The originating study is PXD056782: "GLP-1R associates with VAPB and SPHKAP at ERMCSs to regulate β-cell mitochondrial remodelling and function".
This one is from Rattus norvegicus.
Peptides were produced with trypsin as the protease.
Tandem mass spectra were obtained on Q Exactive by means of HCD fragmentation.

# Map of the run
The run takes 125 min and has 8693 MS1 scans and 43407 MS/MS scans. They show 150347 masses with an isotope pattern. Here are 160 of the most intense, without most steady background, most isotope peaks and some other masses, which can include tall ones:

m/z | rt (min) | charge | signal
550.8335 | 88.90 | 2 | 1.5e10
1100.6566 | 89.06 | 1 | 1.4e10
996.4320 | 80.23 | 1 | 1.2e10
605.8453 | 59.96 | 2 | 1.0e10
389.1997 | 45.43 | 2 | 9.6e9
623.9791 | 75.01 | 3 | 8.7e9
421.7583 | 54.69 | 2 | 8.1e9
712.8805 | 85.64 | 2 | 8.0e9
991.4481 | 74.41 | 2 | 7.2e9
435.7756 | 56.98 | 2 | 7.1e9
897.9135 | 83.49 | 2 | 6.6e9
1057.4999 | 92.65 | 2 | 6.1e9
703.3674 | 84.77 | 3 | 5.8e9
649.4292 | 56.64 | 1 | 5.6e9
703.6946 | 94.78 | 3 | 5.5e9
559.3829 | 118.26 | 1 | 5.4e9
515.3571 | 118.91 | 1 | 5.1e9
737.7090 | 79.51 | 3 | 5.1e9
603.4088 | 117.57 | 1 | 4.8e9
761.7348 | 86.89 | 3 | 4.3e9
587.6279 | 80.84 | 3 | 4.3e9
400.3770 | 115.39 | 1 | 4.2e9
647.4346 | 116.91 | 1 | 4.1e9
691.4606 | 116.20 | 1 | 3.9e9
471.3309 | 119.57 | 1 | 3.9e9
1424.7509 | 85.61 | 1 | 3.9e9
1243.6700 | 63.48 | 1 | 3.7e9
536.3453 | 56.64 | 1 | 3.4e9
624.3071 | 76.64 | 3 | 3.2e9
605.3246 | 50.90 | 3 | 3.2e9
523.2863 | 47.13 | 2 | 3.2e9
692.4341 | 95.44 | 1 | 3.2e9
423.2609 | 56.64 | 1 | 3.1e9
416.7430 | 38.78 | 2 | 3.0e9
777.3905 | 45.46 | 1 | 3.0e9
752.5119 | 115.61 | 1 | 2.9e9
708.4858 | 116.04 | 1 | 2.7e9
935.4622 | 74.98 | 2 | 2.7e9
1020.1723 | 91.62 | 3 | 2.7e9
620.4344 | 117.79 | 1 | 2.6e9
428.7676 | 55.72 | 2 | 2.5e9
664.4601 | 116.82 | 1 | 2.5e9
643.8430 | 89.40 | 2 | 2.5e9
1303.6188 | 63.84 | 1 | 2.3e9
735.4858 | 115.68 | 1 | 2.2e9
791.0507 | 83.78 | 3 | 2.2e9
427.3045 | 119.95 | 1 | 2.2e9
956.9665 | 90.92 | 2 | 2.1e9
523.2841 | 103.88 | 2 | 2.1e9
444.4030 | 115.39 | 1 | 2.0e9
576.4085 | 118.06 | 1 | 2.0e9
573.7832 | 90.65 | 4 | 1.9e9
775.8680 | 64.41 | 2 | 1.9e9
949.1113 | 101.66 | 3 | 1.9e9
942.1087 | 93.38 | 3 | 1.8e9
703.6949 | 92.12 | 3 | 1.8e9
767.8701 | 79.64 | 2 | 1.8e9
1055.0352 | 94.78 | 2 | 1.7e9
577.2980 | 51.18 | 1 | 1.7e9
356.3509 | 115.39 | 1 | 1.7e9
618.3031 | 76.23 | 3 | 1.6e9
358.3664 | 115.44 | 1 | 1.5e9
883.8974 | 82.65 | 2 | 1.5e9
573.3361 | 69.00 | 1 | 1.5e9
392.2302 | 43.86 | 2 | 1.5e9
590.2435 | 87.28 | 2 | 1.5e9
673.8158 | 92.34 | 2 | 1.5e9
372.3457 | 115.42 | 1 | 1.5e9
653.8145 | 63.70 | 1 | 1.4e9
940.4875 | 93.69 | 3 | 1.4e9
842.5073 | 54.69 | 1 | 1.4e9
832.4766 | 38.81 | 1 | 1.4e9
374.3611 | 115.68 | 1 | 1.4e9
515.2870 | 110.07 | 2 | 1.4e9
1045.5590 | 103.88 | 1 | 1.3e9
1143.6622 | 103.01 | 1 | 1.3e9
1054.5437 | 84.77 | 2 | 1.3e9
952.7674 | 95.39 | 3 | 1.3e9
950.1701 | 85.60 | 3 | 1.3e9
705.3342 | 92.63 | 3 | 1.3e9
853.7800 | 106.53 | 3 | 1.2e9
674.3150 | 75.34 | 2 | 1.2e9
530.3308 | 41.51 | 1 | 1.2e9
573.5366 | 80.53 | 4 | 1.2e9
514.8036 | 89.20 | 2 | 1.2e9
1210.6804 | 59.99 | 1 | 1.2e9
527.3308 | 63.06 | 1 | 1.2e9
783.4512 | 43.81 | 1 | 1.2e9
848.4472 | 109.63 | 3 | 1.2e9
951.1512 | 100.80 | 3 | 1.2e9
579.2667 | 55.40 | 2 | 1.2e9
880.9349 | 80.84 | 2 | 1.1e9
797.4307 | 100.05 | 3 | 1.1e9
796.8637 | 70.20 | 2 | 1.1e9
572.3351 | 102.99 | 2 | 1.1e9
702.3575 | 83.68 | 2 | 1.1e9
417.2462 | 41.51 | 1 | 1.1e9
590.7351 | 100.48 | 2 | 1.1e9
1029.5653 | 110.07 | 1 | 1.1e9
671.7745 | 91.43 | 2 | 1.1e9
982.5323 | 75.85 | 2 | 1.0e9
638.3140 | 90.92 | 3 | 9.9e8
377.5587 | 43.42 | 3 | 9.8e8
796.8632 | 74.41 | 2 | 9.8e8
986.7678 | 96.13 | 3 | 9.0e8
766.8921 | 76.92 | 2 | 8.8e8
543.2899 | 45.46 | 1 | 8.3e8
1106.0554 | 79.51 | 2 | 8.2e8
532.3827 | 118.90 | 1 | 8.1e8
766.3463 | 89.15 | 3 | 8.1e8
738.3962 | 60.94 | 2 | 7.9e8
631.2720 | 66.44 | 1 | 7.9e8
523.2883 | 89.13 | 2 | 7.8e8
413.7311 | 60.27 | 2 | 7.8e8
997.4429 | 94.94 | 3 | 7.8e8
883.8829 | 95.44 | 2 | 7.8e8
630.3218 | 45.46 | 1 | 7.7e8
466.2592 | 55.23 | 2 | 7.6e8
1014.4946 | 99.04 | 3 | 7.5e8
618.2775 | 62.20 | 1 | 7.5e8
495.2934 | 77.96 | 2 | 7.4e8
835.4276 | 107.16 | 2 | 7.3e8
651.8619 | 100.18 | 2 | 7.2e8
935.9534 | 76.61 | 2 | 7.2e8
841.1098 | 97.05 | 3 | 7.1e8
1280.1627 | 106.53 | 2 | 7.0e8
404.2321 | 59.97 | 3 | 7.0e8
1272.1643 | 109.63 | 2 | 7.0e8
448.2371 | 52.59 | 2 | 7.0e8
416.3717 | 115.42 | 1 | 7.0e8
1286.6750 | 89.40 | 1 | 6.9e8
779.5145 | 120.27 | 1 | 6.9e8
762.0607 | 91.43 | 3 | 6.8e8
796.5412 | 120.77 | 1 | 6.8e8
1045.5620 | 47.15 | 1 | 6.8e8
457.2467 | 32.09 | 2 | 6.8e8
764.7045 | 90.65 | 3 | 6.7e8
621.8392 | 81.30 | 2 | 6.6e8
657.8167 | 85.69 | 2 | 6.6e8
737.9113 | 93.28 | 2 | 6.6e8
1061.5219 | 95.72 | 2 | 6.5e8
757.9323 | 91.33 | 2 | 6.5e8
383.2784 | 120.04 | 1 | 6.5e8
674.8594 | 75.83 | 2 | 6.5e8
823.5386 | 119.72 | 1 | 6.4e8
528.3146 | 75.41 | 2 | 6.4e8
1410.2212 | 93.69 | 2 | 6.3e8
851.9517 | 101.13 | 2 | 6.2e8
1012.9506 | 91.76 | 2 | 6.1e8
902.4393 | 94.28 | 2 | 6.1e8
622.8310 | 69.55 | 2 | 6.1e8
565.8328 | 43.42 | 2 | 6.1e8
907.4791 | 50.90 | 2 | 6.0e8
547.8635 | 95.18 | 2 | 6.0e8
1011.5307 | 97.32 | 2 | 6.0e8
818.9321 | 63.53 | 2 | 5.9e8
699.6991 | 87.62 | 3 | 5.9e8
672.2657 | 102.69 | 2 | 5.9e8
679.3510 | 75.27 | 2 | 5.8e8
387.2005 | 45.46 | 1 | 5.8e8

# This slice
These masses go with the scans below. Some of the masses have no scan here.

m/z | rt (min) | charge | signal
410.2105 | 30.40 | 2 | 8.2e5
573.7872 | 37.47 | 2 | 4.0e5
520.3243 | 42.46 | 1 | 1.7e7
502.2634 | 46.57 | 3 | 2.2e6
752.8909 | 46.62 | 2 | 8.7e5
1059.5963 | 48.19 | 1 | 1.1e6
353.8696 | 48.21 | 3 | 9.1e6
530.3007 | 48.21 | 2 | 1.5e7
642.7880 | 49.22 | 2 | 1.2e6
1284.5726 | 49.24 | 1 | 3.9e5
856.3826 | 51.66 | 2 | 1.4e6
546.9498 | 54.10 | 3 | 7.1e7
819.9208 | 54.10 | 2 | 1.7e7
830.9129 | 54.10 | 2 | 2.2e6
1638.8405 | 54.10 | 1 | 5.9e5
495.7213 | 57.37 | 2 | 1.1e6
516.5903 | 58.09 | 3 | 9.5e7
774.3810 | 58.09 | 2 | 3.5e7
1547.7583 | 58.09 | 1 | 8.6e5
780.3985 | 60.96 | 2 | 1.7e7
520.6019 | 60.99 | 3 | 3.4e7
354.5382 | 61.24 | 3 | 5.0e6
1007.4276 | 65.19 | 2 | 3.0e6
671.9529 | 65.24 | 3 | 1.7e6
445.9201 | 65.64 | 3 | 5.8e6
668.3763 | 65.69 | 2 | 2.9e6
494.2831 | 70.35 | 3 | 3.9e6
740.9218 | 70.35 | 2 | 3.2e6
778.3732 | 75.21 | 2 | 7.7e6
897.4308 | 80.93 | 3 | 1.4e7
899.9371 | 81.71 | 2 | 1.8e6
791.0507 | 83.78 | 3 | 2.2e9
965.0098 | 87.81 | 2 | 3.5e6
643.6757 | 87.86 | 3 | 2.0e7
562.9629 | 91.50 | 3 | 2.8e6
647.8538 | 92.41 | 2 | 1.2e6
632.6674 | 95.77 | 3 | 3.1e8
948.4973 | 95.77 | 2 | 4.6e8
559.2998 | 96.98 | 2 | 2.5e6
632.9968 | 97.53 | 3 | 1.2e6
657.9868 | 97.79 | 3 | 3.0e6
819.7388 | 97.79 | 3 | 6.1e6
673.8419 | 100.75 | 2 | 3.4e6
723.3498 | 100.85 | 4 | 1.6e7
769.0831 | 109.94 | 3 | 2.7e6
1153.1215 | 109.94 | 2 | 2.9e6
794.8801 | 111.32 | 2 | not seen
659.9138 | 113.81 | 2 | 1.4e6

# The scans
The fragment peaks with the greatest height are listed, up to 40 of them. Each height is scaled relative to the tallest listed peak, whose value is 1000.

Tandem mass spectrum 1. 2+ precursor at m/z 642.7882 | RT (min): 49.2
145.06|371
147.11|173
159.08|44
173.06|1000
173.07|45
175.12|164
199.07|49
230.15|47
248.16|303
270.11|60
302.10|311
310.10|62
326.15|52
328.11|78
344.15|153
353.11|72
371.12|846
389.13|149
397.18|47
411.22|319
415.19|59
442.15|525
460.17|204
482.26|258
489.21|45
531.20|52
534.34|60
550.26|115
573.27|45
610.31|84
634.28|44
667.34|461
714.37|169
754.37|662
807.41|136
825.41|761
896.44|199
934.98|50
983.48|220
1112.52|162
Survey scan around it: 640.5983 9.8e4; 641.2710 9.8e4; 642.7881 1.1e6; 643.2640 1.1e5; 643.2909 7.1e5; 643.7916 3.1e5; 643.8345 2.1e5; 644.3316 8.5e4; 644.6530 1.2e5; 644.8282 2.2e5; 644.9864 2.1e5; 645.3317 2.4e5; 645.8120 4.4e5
First choice: (carb)-EESAASGGAAYTK (0.90)
Fragment matches:
147.11: y1
248.16: y2
411.22: y3
482.26: y4
610.31: y6
667.34: y7
754.37: y8
825.41: y9
896.44: y10
983.48: y11
1112.52: y12
173.06: b1
302.10: b2
389.13: b3
460.17: b4
531.20: b5
230.15: y2-H2O
371.12: b3-H2O
442.15: b4-H2O
145.06: a1
159.08: internal SA

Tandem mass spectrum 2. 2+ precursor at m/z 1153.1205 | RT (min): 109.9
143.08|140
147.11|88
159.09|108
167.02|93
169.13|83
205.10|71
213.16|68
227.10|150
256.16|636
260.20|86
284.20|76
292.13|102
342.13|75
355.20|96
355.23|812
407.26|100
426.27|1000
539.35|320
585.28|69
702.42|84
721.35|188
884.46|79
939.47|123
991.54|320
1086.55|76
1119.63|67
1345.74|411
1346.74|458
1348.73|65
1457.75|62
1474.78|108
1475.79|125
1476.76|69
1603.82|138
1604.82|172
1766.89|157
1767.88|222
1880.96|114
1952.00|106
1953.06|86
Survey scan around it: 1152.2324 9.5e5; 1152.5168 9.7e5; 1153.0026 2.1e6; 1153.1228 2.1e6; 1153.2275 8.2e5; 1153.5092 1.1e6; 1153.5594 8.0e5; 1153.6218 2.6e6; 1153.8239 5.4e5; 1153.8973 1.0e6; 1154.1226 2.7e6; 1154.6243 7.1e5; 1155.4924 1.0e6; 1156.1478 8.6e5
First choice: (carb)-VLVALYEEPEKPTSALDFLK (0.90)
Fragment matches:
147.11: y1
260.20: y2
407.26: y3
991.54: y9
1119.63: y10
1345.74: y12
1474.78: y13
1603.82: y14
1766.89: y15
143.08: b1
256.16: b2
355.23: b3
426.27: b4
539.35: b5
702.42: b6
1457.75: y13-NH3
1880.96: b17-H2O
213.16: internal LV
227.10: internal EP
284.20: internal LVA
355.20: internal PEK
585.28: internal PTSALD
1346.74: y12+i
1475.79: y13+i
1604.82: y14+i
1767.88: y15+i

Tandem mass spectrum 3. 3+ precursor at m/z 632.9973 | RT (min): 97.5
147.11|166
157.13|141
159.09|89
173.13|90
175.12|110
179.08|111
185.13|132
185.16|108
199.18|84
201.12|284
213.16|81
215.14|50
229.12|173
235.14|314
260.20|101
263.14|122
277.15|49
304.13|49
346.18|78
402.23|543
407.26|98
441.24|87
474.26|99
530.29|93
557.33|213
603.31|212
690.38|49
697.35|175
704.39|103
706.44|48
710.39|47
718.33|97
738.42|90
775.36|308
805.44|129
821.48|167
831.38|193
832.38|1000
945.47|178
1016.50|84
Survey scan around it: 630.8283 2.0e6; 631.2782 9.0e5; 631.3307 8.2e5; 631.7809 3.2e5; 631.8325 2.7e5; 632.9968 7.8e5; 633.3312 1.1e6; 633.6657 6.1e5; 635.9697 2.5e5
First choice: YVASYLLAALGGN(deam)SNPSAK (0.90); or YVASYLLAALGGNSN(deam)PSAK (0.05)
Too few site-determining ions to place the modification firmly.
Fragment matches, assuming the first:
147.11: y1
402.23: y4
603.31: y6
718.33: y7
775.36: y8
832.38: y9
945.47: y10
1016.50: y11
263.14: b2
697.35: b6
201.12: y2-NH3
235.14: a2
157.13: internal LA-CO
185.13: internal LA
277.15: internal YL

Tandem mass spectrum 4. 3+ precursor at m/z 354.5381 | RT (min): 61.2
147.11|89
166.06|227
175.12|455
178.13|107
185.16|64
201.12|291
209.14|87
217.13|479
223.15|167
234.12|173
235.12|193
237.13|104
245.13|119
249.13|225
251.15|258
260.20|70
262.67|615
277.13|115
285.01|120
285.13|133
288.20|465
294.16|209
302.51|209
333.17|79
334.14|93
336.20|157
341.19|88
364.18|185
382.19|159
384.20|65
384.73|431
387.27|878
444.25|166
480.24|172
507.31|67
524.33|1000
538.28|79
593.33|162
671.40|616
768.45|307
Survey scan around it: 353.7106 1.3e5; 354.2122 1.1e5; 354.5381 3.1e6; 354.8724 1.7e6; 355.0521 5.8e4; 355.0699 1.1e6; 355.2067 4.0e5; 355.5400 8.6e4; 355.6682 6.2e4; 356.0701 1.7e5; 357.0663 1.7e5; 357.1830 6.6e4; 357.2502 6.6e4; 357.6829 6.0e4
First choice: (carb)-LHPFHVIR (0.80)
Fragment matches:
175.12: y1
288.20: y2
387.27: y3
524.33: y4
262.67: y4^2
671.40: y5
336.20: y5^2
768.45: y6
384.73: y6^2
302.51: y7^3
294.16: b2
538.28: b4
507.31: y4-NH3
209.14: internal HV-CO
217.13: internal PF-CO
235.12: internal HP
237.13: internal HV
245.13: internal PF
285.13: internal FH
382.19: internal HPF
384.20: internal FHV

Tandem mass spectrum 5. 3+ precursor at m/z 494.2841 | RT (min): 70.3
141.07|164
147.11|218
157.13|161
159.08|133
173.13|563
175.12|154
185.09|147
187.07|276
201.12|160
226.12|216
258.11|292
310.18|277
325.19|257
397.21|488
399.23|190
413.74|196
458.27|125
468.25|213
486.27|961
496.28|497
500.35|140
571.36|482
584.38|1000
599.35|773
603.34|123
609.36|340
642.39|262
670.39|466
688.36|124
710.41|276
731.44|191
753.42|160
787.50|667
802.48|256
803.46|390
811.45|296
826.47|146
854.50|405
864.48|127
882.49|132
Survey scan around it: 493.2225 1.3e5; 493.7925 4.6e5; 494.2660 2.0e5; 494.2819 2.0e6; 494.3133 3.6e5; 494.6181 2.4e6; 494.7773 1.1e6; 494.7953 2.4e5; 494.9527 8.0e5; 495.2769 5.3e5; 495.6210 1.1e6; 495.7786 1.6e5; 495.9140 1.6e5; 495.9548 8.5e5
First choice: RLESIATTLVSYK (0.99)
Fragment matches:
147.11: y1
310.18: y2
397.21: y3
496.28: y4
609.36: y5
710.41: y6
811.45: y7
882.49: y8
399.23: b3
486.27: b4
599.35: b5
670.39: b6
864.48: y8-H2O
468.25: b4-H2O
753.42: b7-H2O
458.27: a4
571.36: a5
642.39: a6
173.13: internal SI-CO
201.12: internal SI

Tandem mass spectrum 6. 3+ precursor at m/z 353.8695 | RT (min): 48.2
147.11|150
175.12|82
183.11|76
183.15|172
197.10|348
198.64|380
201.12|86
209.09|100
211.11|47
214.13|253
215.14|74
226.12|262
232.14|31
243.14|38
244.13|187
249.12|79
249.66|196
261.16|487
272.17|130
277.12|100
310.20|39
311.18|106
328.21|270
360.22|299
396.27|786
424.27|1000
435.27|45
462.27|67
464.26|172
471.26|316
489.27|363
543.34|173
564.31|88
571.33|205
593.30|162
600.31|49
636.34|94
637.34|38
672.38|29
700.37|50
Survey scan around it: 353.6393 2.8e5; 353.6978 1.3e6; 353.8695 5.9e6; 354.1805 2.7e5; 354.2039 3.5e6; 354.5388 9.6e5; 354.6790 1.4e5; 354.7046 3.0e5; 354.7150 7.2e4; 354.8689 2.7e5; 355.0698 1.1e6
First choice: GRPIFEVNK (0.99)
Fragment matches:
147.11: y1
261.16: y2
360.22: y3
489.27: y4
636.34: y5
214.13: b2
311.18: b3
424.27: b4
571.33: b5
700.37: b6
243.14: y2-H2O
244.13: y2-NH3
471.26: y4-H2O
197.10: b2-NH3
396.27: a4
543.34: a5
672.38: a6
249.12: internal FE-CO
277.12: internal FE

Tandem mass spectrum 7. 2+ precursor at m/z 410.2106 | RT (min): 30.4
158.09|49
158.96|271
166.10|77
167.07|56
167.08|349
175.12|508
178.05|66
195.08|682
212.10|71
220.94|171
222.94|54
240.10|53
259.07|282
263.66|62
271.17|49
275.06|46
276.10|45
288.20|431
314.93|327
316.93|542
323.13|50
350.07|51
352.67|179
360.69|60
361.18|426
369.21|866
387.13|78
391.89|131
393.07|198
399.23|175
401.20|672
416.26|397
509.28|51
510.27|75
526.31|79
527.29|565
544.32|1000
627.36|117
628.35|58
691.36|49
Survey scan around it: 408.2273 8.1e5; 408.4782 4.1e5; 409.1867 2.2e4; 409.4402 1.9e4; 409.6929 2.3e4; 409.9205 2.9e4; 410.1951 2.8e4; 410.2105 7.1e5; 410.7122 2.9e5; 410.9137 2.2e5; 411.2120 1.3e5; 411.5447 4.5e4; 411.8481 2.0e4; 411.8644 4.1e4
First choice: MSGQQLR (0.90)
Fragment matches:
175.12: y1
288.20: y2
416.26: y3
544.32: y4
276.10: b3
158.09: y1-NH3
271.17: y2-NH3
399.23: y3-NH3
526.31: y4-H2O
527.29: y4-NH3
387.13: b4-NH3
401.20: p-H2O^2

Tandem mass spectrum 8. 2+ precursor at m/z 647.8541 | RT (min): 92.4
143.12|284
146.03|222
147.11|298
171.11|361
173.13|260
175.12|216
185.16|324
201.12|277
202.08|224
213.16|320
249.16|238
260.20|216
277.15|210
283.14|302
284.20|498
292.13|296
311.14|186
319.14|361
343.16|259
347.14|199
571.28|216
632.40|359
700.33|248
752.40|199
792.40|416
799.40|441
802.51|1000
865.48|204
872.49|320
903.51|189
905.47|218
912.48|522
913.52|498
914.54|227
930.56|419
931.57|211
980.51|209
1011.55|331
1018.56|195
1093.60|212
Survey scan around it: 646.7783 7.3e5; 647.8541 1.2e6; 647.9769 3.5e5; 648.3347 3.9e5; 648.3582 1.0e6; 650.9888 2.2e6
First choice: (carb)-GTYQGLTATVLK (0.75)
Fragment matches:
147.11: y1
260.20: y2
632.40: y6
802.51: y8
930.56: y9
202.08: b2
913.52: y9-NH3
347.14: b3-H2O

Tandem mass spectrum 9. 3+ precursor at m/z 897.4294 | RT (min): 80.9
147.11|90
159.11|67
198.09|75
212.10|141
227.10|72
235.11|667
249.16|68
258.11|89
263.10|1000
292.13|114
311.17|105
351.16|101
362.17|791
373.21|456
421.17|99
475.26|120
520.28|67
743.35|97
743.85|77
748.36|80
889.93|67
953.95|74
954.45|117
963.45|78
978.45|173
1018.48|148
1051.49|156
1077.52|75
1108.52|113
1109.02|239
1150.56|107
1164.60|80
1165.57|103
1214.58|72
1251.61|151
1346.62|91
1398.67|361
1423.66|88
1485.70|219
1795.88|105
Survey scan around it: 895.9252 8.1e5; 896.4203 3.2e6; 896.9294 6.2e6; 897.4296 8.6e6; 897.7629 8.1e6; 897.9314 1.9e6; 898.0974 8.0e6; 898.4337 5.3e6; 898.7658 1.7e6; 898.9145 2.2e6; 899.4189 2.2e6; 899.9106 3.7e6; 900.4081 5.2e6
First choice: DFVIYQEPNVSPSHVTENNFPEK (0.99)
Fragment matches:
147.11: y1
373.21: y3
520.28: y4
748.36: y6
978.45: y8
1077.52: y9
1214.58: y10
1398.67: y12
1485.70: y13
743.35: y13^2
1108.52: y19^2
263.10: b2
362.17: b3
475.26: b4
889.93: y16-NH3^2
953.95: y17-H2O^2
954.45: y17-NH3^2
1018.48: y18-NH3^2
963.45: b17-NH3^2
235.11: a2
212.10: internal PN
227.10: internal EP
258.11: internal QE
292.13: internal YQ
311.17: internal PNV
421.17: internal YQE
1109.02: y19^2+i

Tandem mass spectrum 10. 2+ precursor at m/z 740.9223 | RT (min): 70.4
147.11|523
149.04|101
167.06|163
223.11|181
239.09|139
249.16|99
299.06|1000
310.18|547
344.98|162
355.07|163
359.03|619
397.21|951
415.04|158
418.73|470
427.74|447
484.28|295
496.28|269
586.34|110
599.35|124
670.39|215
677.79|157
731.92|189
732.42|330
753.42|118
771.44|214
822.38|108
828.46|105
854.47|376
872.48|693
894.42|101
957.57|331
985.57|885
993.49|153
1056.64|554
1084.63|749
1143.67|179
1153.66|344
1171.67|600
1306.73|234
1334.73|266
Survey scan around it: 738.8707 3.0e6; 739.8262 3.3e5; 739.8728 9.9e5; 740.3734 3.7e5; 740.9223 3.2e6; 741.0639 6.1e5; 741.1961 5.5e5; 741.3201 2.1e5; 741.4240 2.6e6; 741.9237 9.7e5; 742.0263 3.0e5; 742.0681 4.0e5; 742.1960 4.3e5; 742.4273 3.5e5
Same neutral mass as scan 5, in a different charge state and at about the same time. Shared peaks include scan 5's b5, b6, y1, y2, y3 and y4.
First choice: RLESIATTLVSYK (0.99)
Fragment matches:
147.11: y1
310.18: y2
397.21: y3
496.28: y4
599.35: b5
670.39: b6
771.44: b7
872.48: b8
985.57: b9
1084.63: b10
1171.67: b11
586.34: b11^2
1334.73: b12
1306.73: y12-H2O
753.42: b7-H2O
854.47: b8-H2O
427.74: b8-H2O^2
484.28: b9-H2O^2
1153.66: b11-H2O
957.57: a9
1056.64: a10
1143.67: a11
731.92: p-H2O^2
732.42: p-NH3^2

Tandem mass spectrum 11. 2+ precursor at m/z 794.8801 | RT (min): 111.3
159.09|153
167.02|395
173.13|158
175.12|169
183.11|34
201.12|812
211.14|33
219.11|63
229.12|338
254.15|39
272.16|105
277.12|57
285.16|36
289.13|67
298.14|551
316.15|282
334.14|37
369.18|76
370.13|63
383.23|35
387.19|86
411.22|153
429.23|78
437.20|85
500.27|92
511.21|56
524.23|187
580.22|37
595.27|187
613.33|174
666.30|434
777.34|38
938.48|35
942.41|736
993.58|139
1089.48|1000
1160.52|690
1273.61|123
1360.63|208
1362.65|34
First choice: DISLAFFEAASMMR (0.99)
Fragment matches:
175.12: y1
437.20: y3
524.23: y4
595.27: y5
666.30: y6
942.41: y8
1089.48: y9
1160.52: y10
1273.61: y11
1360.63: y12
229.12: b2
316.15: b3
429.23: b4
500.27: b5
289.13: y2-NH3
777.34: y7-H2O
298.14: b3-H2O
411.22: b4-H2O
201.12: a2
219.11: internal AF
254.15: internal SLA-H2O
272.16: internal SLA
277.12: internal FE

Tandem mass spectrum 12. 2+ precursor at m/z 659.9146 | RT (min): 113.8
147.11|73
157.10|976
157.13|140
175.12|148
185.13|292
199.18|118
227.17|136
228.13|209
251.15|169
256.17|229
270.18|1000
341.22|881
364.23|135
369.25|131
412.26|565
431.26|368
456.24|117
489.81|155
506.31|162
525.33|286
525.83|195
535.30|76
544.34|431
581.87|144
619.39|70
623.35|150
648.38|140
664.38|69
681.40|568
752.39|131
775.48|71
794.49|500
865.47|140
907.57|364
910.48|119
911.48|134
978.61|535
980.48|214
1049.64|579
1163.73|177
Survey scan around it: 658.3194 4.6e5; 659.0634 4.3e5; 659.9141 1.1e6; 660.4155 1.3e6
First choice: (carb)-ILAAILHLGNLK (0.90)
Fragment matches:
147.11: y1
431.26: y4
544.34: y5
681.40: y6
794.49: y7
907.57: y8
978.61: y9
489.81: y9^2
1049.64: y10
581.87: y11^2
157.10: b1
270.18: b2
341.22: b3
412.26: b4
775.48: b7
664.38: y6-NH3
157.13: internal LA-CO
185.13: internal LA
199.18: internal IL-CO
227.17: internal IL
228.13: internal NL
251.15: internal LH
256.17: internal LAA
364.23: internal ILH
369.25: internal LAAI

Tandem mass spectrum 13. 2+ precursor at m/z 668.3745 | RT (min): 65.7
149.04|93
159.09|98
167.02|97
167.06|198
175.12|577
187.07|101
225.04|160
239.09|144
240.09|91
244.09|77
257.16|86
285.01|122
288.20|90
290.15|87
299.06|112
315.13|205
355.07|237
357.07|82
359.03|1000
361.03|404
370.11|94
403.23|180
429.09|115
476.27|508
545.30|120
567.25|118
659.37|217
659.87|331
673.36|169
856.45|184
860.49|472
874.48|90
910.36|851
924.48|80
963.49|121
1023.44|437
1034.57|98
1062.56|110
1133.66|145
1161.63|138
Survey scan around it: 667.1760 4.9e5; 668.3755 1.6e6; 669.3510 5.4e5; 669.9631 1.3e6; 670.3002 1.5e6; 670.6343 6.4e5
First choice: QYK(me3)GIIDCVVR (0.85)
Fragment matches:
175.12: y1
476.27: y4
874.48: y8
860.49: b7
963.49: b8
1062.56: b9
1161.63: b10
257.16: y2-NH3
1034.57: a9
659.37: p-H2O^2
659.87: p-NH3^2

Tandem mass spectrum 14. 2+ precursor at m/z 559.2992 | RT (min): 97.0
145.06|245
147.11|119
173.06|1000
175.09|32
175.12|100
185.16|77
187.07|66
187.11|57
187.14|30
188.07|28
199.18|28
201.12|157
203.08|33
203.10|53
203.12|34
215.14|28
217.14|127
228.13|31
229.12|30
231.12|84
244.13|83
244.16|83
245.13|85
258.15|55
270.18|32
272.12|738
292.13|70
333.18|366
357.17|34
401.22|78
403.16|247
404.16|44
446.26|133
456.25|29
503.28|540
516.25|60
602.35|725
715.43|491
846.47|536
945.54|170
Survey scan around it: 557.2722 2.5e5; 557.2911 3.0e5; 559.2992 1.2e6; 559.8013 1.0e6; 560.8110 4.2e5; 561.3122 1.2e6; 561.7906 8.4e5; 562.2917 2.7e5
First choice: (carb)-EVMIVGIGEK (0.90)
Fragment matches:
147.11: y1
333.18: y3
446.26: y4
503.28: y5
602.35: y6
715.43: y7
846.47: y8
945.54: y9
173.06: b1
272.12: b2
403.16: b3
516.25: b4
258.15: y2-H2O
145.06: a1
244.13: a2
187.07: internal GE
203.12: internal VM-CO
217.14: internal MI-CO
228.13: internal GIG
231.12: internal VM
245.13: internal MI
270.18: internal IVG
357.17: internal GIGE
401.22: internal MIVG

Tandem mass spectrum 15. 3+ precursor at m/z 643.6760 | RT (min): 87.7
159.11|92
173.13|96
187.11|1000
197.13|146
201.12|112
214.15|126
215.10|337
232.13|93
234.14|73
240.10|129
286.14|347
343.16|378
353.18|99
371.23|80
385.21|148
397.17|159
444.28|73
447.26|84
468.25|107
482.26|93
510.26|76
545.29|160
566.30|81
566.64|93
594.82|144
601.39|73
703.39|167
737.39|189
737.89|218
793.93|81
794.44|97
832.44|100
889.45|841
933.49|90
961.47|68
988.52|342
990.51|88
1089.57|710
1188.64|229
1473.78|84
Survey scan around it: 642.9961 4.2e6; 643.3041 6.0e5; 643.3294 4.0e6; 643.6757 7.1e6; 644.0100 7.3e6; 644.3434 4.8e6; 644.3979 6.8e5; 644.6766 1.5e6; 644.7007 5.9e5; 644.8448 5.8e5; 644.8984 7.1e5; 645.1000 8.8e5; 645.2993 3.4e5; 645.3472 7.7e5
First choice: DVQIGDIVTVGECRPLSK (0.99)
Fragment matches:
234.14: y2
444.28: y4
703.39: y6
832.44: y7
889.45: y8
988.52: y9
1089.57: y10
545.29: y10^2
1188.64: y11
594.82: y11^2
1473.78: y14
737.39: y14^2
793.93: y15^2
215.10: b2
343.16: b3
187.11: a2
173.13: internal VT-CO
201.12: internal VT
286.14: internal IGD
385.21: internal GDIV
737.89: y14^2+i
794.44: y15^2+i

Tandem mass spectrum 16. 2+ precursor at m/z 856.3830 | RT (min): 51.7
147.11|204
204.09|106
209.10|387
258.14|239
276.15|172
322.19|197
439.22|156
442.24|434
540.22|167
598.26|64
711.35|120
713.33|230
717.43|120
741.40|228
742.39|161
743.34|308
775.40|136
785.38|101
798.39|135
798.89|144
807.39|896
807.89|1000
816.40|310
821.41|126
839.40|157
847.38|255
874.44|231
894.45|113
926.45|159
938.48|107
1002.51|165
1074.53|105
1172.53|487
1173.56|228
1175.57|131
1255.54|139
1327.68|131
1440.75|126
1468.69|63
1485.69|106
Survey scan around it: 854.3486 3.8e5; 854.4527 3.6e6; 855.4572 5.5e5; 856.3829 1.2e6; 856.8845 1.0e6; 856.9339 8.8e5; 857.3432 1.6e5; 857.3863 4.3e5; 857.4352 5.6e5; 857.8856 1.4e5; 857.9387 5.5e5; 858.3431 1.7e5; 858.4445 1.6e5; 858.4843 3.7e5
First choice: TTRT(ph)PEVSGYTYEK (0.75); or TT(ph)RTPEVSGYTYEK (0.05); or T(ph)TRTPEVSGYTYEK (0.05)
Too few site-determining ions to place the modification firmly.
Fragment matches, assuming the first:
147.11: y1
276.15: y2
439.22: y3
847.38: y7
1172.53: y10
540.22: b4
258.14: y2-H2O
442.24: b4-H3PO4
1074.53: b10-H3PO4
1175.57: b11-H3PO4
1255.54: b11-H2O
807.39: p-H3PO4^2
807.89: p-H3PO4^2+i

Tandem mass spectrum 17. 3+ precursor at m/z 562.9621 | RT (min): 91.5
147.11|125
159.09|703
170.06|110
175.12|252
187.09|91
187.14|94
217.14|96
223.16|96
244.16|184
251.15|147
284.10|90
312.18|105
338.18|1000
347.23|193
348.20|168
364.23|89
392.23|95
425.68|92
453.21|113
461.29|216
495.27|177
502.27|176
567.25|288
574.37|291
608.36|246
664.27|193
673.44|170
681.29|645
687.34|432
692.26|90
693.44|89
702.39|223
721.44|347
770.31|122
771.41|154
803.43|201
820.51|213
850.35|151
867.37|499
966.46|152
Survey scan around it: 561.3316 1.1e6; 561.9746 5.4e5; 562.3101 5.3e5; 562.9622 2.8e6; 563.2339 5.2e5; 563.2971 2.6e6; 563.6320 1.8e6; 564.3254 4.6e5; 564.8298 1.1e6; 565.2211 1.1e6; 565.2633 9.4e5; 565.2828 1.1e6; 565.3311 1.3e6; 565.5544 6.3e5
First choice: FPLHLLVWNNDYR (0.99)
Fragment matches:
175.12: y1
338.18: y2
453.21: y3
567.25: y4
681.29: y5
867.37: y6
495.27: b4
608.36: b5
721.44: b6
820.51: b7
664.27: y5-NH3
850.35: y6-NH3
425.68: y6-NH3^2
217.14: a2
693.44: a6
223.16: internal LH-CO
251.15: internal LH
348.20: internal PLH
364.23: internal LHL
461.29: internal PLHL
574.37: internal PLHLL
673.44: internal PLHLLV
159.09: imm(W)

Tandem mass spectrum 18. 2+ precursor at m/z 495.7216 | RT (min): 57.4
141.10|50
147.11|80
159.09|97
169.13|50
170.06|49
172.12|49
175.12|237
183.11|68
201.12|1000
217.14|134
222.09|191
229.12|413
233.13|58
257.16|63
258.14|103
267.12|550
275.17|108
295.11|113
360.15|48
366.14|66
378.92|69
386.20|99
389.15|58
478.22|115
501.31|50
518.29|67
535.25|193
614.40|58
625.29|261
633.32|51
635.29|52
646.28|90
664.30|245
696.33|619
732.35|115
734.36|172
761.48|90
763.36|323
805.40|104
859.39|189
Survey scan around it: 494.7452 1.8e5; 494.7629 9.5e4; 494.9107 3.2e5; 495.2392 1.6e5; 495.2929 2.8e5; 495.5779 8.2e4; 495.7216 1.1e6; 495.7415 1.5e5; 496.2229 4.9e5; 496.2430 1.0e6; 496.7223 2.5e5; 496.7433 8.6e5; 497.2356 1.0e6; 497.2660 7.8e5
First choice: MYAFTSDR (0.99)
Fragment matches:
175.12: y1
625.29: y5
696.33: y6
859.39: y7
295.11: b2
366.14: b3
267.12: a2

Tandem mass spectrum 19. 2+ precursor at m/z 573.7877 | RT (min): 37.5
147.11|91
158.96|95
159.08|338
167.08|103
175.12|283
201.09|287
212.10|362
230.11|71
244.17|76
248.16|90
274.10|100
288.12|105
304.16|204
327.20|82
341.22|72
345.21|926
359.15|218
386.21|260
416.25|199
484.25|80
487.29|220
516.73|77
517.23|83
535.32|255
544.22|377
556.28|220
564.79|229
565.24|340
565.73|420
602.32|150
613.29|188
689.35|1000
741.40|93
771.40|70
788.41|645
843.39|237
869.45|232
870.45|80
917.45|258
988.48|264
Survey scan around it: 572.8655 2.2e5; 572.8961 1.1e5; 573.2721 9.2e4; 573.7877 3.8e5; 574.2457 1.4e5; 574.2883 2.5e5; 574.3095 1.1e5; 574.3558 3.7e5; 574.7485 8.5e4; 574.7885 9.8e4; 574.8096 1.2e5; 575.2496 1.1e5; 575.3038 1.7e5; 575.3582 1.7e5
First choice: ASAEVSDAAPTK (0.99)
Fragment matches:
147.11: y1
248.16: y2
345.21: y3
416.25: y4
487.29: y5
602.32: y6
689.35: y7
788.41: y8
917.45: y9
988.48: y10
159.08: b2
230.11: b3
359.15: b4
327.20: y3-H2O
212.10: b3-H2O
201.09: internal AE
274.10: internal SDA
288.12: internal SAE

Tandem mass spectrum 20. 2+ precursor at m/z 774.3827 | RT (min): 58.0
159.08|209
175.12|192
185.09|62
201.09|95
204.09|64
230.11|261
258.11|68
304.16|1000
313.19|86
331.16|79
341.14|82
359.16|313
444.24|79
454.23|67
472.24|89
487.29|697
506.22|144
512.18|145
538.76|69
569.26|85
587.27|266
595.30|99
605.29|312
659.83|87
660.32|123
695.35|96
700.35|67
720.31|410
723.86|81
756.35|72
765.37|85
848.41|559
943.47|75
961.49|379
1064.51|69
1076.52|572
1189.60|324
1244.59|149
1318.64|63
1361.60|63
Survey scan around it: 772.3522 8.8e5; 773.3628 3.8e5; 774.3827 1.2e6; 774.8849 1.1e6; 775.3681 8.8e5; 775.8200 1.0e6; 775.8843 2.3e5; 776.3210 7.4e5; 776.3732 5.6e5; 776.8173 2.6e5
First choice: TGAELDIKDVSDER (0.99)
Fragment matches:
175.12: y1
304.16: y2
506.22: y4
605.29: y5
720.31: y6
848.41: y7
961.49: y8
1076.52: y9
538.76: y9^2
1189.60: y10
595.30: y10^2
1318.64: y11
659.83: y11^2
695.35: y12^2
723.86: y13^2
159.08: b2
230.11: b3
359.16: b4
472.24: b5
587.27: b6
700.35: b7
943.47: b9
1244.59: b12
341.14: b4-H2O
454.23: b5-H2O
569.26: b6-H2O
331.16: a4
444.24: a5
765.37: p-H2O^2
201.09: internal AE
258.11: internal GAE
660.32: y11^2+i

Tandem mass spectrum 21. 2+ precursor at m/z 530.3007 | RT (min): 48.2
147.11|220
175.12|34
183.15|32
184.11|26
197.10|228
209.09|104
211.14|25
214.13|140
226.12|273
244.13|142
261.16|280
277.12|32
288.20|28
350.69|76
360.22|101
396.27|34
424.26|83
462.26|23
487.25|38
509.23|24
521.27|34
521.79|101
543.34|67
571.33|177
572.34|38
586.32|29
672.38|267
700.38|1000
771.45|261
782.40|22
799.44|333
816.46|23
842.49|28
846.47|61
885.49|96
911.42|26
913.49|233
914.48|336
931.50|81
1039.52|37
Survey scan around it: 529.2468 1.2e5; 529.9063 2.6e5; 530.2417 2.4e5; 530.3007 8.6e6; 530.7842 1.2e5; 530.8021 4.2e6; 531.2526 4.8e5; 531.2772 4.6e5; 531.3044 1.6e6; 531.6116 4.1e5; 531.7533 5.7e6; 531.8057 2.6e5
The same neutral mass as scan 6, at another charge and at about the same time. Recurring here: that scan's b2, b4, b5, b6, y1, y2 and y3.
First choice: GRPIFEVNK (0.99)
Fragment matches:
147.11: y1
261.16: y2
360.22: y3
846.47: y7
214.13: b2
424.26: b4
571.33: b5
700.38: b6
350.69: b6^2
799.44: b7
913.49: b8
244.13: y2-NH3
197.10: b2-NH3
396.27: a4
543.34: a5
672.38: a6
771.45: a7
885.49: a8
521.79: p-NH3^2
183.15: internal PI-CO
211.14: internal PI
277.12: internal FE
487.25: internal PIFE

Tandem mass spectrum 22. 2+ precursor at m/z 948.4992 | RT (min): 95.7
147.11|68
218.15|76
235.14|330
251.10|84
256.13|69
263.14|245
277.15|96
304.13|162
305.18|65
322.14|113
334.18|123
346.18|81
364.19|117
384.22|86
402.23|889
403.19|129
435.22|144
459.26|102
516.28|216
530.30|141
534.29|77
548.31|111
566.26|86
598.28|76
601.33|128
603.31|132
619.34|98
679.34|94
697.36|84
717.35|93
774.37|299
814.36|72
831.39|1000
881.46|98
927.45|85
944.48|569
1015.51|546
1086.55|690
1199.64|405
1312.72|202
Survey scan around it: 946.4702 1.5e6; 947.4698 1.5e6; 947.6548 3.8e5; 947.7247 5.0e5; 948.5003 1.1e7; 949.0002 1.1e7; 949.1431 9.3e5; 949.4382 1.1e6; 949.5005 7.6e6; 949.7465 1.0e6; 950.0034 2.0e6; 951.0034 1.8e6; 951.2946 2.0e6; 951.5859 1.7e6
Compared with scan 3, this peptide measures about 0.99 Da lighter. Shared peaks include that scan's b2, b6, y1, y4 and y6. Moved by the same mass: that scan's y7 to 717.35, y8 to 774.37, y9 to 831.39, y10 to 944.48, y11 to 1015.51.
First choice: YVASYLLAALGGNSNPSAK (0.99)
Fragment matches:
147.11: y1
218.15: y2
305.18: y3
402.23: y4
516.28: y5
603.31: y6
717.35: y7
774.37: y8
831.39: y9
944.48: y10
1015.51: y11
1086.55: y12
1199.64: y13
1312.72: y14
263.14: b2
334.18: b3
697.36: b6
384.22: y4-H2O
814.36: y9-NH3
927.45: y10-NH3
403.19: b4-H2O
566.26: b5-H2O
679.34: b6-H2O
235.14: a2
251.10: internal SY
256.13: internal PSA
277.15: internal YL
304.13: internal ASY-H2O
322.14: internal ASY
346.18: internal SYL-H2O
364.19: internal SYL
435.22: internal ASYL

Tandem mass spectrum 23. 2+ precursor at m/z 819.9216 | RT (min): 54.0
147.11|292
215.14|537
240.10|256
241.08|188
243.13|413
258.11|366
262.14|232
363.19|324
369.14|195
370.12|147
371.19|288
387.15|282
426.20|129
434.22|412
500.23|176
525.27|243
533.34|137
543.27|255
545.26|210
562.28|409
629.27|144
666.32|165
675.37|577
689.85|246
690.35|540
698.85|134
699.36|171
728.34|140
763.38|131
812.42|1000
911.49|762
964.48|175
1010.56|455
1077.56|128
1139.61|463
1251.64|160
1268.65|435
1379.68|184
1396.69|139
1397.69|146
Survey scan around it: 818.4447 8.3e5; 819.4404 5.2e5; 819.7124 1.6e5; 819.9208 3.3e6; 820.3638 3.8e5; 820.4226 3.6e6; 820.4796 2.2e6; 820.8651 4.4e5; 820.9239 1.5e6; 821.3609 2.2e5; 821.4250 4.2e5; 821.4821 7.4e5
First choice: LEQEEVVHLQATDK (0.99)
Fragment matches:
147.11: y1
262.14: y2
363.19: y3
434.22: y4
562.28: y5
675.37: y6
812.42: y7
911.49: y8
1010.56: y9
1139.61: y10
1268.65: y11
698.85: y12^2
763.38: y13^2
243.13: b2
371.19: b3
500.23: b4
629.27: b5
728.34: b6
964.48: b8
1077.56: b9
545.26: y5-NH3
1379.68: y12-NH3
689.85: y12-H2O^2
690.35: y12-NH3^2
215.14: a2
240.10: internal EQ-H2O
258.11: internal EQ
369.14: internal EQE-H2O
387.15: internal EQE
699.36: y12^2+i

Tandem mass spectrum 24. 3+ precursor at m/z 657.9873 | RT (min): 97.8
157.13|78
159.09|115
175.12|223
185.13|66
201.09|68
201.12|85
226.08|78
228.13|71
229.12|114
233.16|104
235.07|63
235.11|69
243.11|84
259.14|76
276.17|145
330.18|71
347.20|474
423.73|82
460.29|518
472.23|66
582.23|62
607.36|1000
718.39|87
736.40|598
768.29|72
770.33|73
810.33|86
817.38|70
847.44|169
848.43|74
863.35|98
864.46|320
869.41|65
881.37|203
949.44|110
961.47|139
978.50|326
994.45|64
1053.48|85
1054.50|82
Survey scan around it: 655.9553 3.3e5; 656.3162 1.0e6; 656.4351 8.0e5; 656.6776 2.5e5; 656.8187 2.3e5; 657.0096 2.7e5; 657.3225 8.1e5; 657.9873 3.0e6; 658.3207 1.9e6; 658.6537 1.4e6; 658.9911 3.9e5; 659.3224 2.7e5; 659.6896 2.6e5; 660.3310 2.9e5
First choice: LDFSM(ox)AEALNQEFLATR (0.99)
Fragment matches:
175.12: y1
276.17: y2
347.20: y3
460.29: y4
607.36: y5
736.40: y6
864.46: y7
978.50: y8
229.12: b2
810.33: b7
881.37: b8
994.45: b9
259.14: y2-NH3
330.18: y3-NH3
718.39: y6-H2O
847.44: y7-NH3
423.73: y7-H2O^2
961.47: y8-NH3
863.35: b8-H2O
201.12: a2
157.13: internal AL-CO
185.13: internal AL
201.09: internal AE
228.13: internal LN
235.07: internal SM(ox)
235.11: internal FS
243.11: internal NQ

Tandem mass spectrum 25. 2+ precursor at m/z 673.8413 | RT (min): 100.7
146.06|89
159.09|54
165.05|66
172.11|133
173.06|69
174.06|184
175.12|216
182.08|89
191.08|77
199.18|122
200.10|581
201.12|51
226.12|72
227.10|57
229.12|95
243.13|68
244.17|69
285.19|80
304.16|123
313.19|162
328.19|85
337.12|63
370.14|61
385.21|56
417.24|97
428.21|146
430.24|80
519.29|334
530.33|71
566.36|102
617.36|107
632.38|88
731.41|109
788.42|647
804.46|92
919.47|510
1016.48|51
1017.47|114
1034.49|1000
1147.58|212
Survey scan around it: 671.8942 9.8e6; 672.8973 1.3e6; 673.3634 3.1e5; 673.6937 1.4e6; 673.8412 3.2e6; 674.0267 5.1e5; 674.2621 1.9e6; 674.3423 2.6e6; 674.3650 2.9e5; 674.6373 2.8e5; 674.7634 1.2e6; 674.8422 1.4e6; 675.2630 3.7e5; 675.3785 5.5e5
First choice: (carb)-GVIDMGNSLIER (0.85)
Fragment matches:
175.12: y1
304.16: y2
417.24: y3
530.33: y4
617.36: y5
731.41: y6
788.42: y7
919.47: y8
1034.49: y9
1147.58: y10
200.10: b2
313.19: b3
428.21: b4
1016.48: y9-H2O
1017.47: y9-NH3
172.11: a2
285.19: a3
201.12: internal SL
229.12: internal ID
243.13: internal IE
328.19: internal VID

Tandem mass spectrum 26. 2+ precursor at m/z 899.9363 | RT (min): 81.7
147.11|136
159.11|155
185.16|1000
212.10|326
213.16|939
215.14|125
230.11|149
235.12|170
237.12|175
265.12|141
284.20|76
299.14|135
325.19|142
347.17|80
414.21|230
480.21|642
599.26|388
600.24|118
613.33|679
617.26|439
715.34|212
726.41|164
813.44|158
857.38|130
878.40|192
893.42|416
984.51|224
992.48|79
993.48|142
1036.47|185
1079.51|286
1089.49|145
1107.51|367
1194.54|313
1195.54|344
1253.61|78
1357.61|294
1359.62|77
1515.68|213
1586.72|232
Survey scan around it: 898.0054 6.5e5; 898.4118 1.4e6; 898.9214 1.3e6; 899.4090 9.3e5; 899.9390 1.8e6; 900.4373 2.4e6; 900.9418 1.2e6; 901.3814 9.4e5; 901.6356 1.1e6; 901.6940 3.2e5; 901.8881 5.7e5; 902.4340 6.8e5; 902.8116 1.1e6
First choice: VLAGTYDSVYLHPNSY (0.99)
Fragment matches:
480.21: y4
617.26: y5
893.42: y7
992.48: y8
1079.51: y9
1194.54: y10
1357.61: y11
1515.68: y13
1586.72: y14
213.16: b2
284.20: b3
599.26: y5-H2O
600.24: y5-NH3
185.16: a2
212.10: internal PN
230.11: internal AGT
235.12: internal HP
237.12: internal TY-CO
265.12: internal TY
299.14: internal PNS
414.21: internal YLH
1195.54: y10+i

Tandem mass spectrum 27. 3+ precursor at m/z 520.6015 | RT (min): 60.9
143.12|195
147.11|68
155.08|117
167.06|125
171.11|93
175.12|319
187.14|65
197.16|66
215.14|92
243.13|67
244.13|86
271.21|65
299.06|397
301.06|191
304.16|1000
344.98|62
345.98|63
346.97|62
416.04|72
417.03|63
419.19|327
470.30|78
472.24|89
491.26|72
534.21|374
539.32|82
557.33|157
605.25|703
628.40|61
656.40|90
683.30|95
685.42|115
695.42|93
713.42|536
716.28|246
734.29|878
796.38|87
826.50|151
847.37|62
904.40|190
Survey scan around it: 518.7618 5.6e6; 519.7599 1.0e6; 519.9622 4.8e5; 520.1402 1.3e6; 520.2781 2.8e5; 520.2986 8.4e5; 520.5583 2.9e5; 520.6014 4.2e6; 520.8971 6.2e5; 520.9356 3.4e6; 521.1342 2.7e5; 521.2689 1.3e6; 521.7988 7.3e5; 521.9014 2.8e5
First choice: KILDSVGIEADDER (0.99)
Fragment matches:
175.12: y1
304.16: y2
419.19: y3
534.21: y4
605.25: y5
734.29: y6
847.37: y7
904.40: y8
470.30: b4
557.33: b5
656.40: b6
713.42: b7
826.50: b8
716.28: y6-H2O
539.32: b5-H2O
628.40: a6
685.42: a7
143.12: internal GI-CO
171.11: internal GI
215.14: internal IE-CO
243.13: internal IE
244.13: internal SVG

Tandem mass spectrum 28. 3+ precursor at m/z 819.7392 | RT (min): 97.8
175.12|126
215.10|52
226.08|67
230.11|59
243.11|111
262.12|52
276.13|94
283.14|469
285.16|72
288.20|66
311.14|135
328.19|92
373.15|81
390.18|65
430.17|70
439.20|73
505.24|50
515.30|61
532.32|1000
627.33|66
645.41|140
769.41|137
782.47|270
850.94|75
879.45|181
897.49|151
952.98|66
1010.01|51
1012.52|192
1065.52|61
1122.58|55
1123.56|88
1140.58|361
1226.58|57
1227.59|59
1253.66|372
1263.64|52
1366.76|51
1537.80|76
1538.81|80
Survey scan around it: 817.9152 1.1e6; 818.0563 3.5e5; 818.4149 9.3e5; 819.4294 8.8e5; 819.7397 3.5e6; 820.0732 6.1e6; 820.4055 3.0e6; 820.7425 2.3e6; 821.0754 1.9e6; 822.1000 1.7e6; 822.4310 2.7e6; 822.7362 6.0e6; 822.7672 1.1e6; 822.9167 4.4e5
First choice: YFQNFGYGNIIQDDHIPFLR (0.99)
Fragment matches:
175.12: y1
288.20: y2
532.32: y4
645.41: y5
782.47: y6
897.49: y7
1012.52: y8
1140.58: y9
1253.66: y10
627.33: y10^2
1537.80: y13
769.41: y13^2
850.94: y14^2
879.45: y15^2
952.98: y16^2
1010.01: y17^2
311.14: b2
439.20: b3
515.30: y4-NH3
1122.58: y9-H2O
1123.56: y9-NH3
1065.52: y18-NH3^2
283.14: a2
243.11: internal QN
262.12: internal NF
276.13: internal FQ
285.16: internal GNI
390.18: internal FQN
1538.81: y13+i

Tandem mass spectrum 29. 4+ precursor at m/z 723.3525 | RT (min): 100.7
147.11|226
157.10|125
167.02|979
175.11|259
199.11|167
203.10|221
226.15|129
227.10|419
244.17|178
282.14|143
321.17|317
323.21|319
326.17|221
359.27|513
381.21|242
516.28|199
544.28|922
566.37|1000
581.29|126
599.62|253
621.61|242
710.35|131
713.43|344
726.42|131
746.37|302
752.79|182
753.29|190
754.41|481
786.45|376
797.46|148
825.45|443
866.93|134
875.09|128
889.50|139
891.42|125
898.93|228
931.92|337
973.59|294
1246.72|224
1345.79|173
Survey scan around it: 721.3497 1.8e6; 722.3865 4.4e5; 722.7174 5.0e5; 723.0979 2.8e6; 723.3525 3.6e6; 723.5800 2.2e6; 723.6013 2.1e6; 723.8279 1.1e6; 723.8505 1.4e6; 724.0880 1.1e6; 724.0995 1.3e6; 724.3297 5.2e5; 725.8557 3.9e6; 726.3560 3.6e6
First choice: FAIYETMRDYMTKDSQGPLPFYSK as its M+2 isotope (0.35)
Fragment matches:
147.11: y1
199.11: y3^2
544.28: y4
321.17: y5^2
754.41: y6

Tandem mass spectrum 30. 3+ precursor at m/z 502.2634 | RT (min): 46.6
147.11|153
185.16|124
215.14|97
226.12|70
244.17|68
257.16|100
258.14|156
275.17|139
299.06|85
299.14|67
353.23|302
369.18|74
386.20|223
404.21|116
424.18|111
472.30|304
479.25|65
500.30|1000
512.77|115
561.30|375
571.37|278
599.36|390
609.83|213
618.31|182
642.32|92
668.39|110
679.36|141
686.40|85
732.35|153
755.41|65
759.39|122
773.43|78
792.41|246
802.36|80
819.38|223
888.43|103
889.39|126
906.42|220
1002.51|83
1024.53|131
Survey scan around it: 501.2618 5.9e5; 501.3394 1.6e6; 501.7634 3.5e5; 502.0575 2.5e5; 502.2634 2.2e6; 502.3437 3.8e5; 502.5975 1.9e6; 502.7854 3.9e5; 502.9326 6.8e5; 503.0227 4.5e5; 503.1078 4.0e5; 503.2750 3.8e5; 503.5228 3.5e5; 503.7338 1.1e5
First choice: RPVFVSSNDVEQK (0.99)
Fragment matches:
147.11: y1
275.17: y2
404.21: y3
618.31: y5
732.35: y6
819.38: y7
906.42: y8
353.23: b3
500.30: b4
599.36: b5
686.40: b6
773.43: b7
1002.51: b9
257.16: y2-H2O
258.14: y2-NH3
386.20: y3-H2O
802.36: y7-NH3
889.39: y8-NH3
668.39: b6-H2O
755.41: b7-H2O
472.30: a4
571.37: a5

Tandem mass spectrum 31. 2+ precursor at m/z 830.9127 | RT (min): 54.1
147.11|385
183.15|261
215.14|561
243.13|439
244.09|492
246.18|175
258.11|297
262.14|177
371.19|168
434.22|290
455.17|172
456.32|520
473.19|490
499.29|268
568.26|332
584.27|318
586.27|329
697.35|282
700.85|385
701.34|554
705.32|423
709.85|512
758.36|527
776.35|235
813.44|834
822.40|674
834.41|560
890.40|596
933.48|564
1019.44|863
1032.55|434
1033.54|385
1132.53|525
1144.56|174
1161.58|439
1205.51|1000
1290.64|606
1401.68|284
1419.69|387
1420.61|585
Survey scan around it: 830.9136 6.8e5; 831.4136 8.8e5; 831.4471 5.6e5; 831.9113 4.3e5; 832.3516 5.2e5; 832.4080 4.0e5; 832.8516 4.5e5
First choice: no peptide assigned

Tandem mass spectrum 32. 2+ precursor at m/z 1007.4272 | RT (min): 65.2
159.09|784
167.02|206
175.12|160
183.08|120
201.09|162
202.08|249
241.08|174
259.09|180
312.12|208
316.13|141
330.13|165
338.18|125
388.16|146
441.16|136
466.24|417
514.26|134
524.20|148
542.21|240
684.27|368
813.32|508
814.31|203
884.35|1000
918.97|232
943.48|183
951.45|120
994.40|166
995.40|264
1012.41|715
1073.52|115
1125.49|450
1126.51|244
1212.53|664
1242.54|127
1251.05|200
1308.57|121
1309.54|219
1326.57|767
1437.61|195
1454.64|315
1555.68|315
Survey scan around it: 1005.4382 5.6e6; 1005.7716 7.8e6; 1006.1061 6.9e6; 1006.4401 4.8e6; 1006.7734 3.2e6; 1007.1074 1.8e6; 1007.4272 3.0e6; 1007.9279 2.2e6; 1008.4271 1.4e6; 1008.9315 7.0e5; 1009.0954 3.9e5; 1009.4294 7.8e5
First choice: EAEETQNSLQAECDQYR (0.99)
Fragment matches:
175.12: y1
338.18: y2
466.24: y3
684.27: y5
813.32: y6
884.35: y7
1012.41: y8
1125.49: y9
1212.53: y10
1326.57: y11
1454.64: y12
1555.68: y13
201.09: b2
330.13: b3
994.40: y8-H2O
995.40: y8-NH3
1308.57: y11-H2O
1309.54: y11-NH3
1437.61: y12-NH3
183.08: b2-H2O
312.12: b3-H2O
441.16: b4-H2O
542.21: b5-H2O
202.08: internal NS
241.08: internal EE-H2O
259.09: internal EE

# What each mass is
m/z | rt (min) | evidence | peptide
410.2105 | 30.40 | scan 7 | MSGQQLR
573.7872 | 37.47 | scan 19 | ASAEVSDAAPTK
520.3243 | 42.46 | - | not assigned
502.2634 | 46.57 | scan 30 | RPVFVSSNDVEQK
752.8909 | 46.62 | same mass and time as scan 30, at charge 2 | RPVFVSSNDVEQK
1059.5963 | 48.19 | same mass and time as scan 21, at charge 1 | GRPIFEVNK
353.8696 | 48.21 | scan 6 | GRPIFEVNK
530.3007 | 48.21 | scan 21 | GRPIFEVNK
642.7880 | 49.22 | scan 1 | (carb)-EESAASGGAAYTK
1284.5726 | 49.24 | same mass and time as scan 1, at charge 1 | (carb)-EESAASGGAAYTK
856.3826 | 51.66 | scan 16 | TTRT(ph)PEVSGYTYEK (site uncertain)
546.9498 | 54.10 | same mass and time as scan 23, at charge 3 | LEQEEVVHLQATDK
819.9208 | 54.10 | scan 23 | LEQEEVVHLQATDK
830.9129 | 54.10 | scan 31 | not assigned
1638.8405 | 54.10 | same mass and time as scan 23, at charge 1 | LEQEEVVHLQATDK
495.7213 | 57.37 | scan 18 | MYAFTSDR
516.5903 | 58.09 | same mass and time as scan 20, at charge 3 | TGAELDIKDVSDER
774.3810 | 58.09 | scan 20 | TGAELDIKDVSDER
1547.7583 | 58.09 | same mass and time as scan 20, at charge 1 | TGAELDIKDVSDER
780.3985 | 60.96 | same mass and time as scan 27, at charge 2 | KILDSVGIEADDER
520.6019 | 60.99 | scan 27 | KILDSVGIEADDER
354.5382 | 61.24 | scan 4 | (carb)-LHPFHVIR (uncertain)
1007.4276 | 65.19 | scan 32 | EAEETQNSLQAECDQYR
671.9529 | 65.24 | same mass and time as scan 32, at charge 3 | EAEETQNSLQAECDQYR
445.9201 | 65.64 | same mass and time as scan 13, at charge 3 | QYK(me3)GIIDCVVR
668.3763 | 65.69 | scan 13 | QYK(me3)GIIDCVVR
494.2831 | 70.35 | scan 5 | RLESIATTLVSYK
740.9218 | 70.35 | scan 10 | RLESIATTLVSYK
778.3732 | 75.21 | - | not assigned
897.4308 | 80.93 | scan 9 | DFVIYQEPNVSPSHVTENNFPEK
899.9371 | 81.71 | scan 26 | VLAGTYDSVYLHPNSY
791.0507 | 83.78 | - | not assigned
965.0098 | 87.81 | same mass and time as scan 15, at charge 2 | DVQIGDIVTVGECRPLSK
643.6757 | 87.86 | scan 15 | DVQIGDIVTVGECRPLSK
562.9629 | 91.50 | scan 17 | FPLHLLVWNNDYR
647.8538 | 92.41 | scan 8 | (carb)-GTYQGLTATVLK (uncertain)
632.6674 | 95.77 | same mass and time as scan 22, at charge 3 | YVASYLLAALGGNSNPSAK
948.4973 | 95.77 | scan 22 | YVASYLLAALGGNSNPSAK
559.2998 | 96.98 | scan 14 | (carb)-EVMIVGIGEK
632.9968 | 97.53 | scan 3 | YVASYLLAALGGN(deam)SNPSAK (site uncertain)
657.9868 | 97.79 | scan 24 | LDFSM(ox)AEALNQEFLATR
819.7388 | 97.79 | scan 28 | YFQNFGYGNIIQDDHIPFLR
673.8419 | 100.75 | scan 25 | (carb)-GVIDMGNSLIER
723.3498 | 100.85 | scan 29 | FAIYETMRDYMTKDSQGPLPFYSK as its M+2 isotope (only a guess)
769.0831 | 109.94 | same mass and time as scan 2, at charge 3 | (carb)-VLVALYEEPEKPTSALDFLK
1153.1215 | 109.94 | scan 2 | (carb)-VLVALYEEPEKPTSALDFLK
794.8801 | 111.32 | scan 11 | DISLAFFEAASMMR
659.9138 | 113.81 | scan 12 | (carb)-ILAAILHLGNLK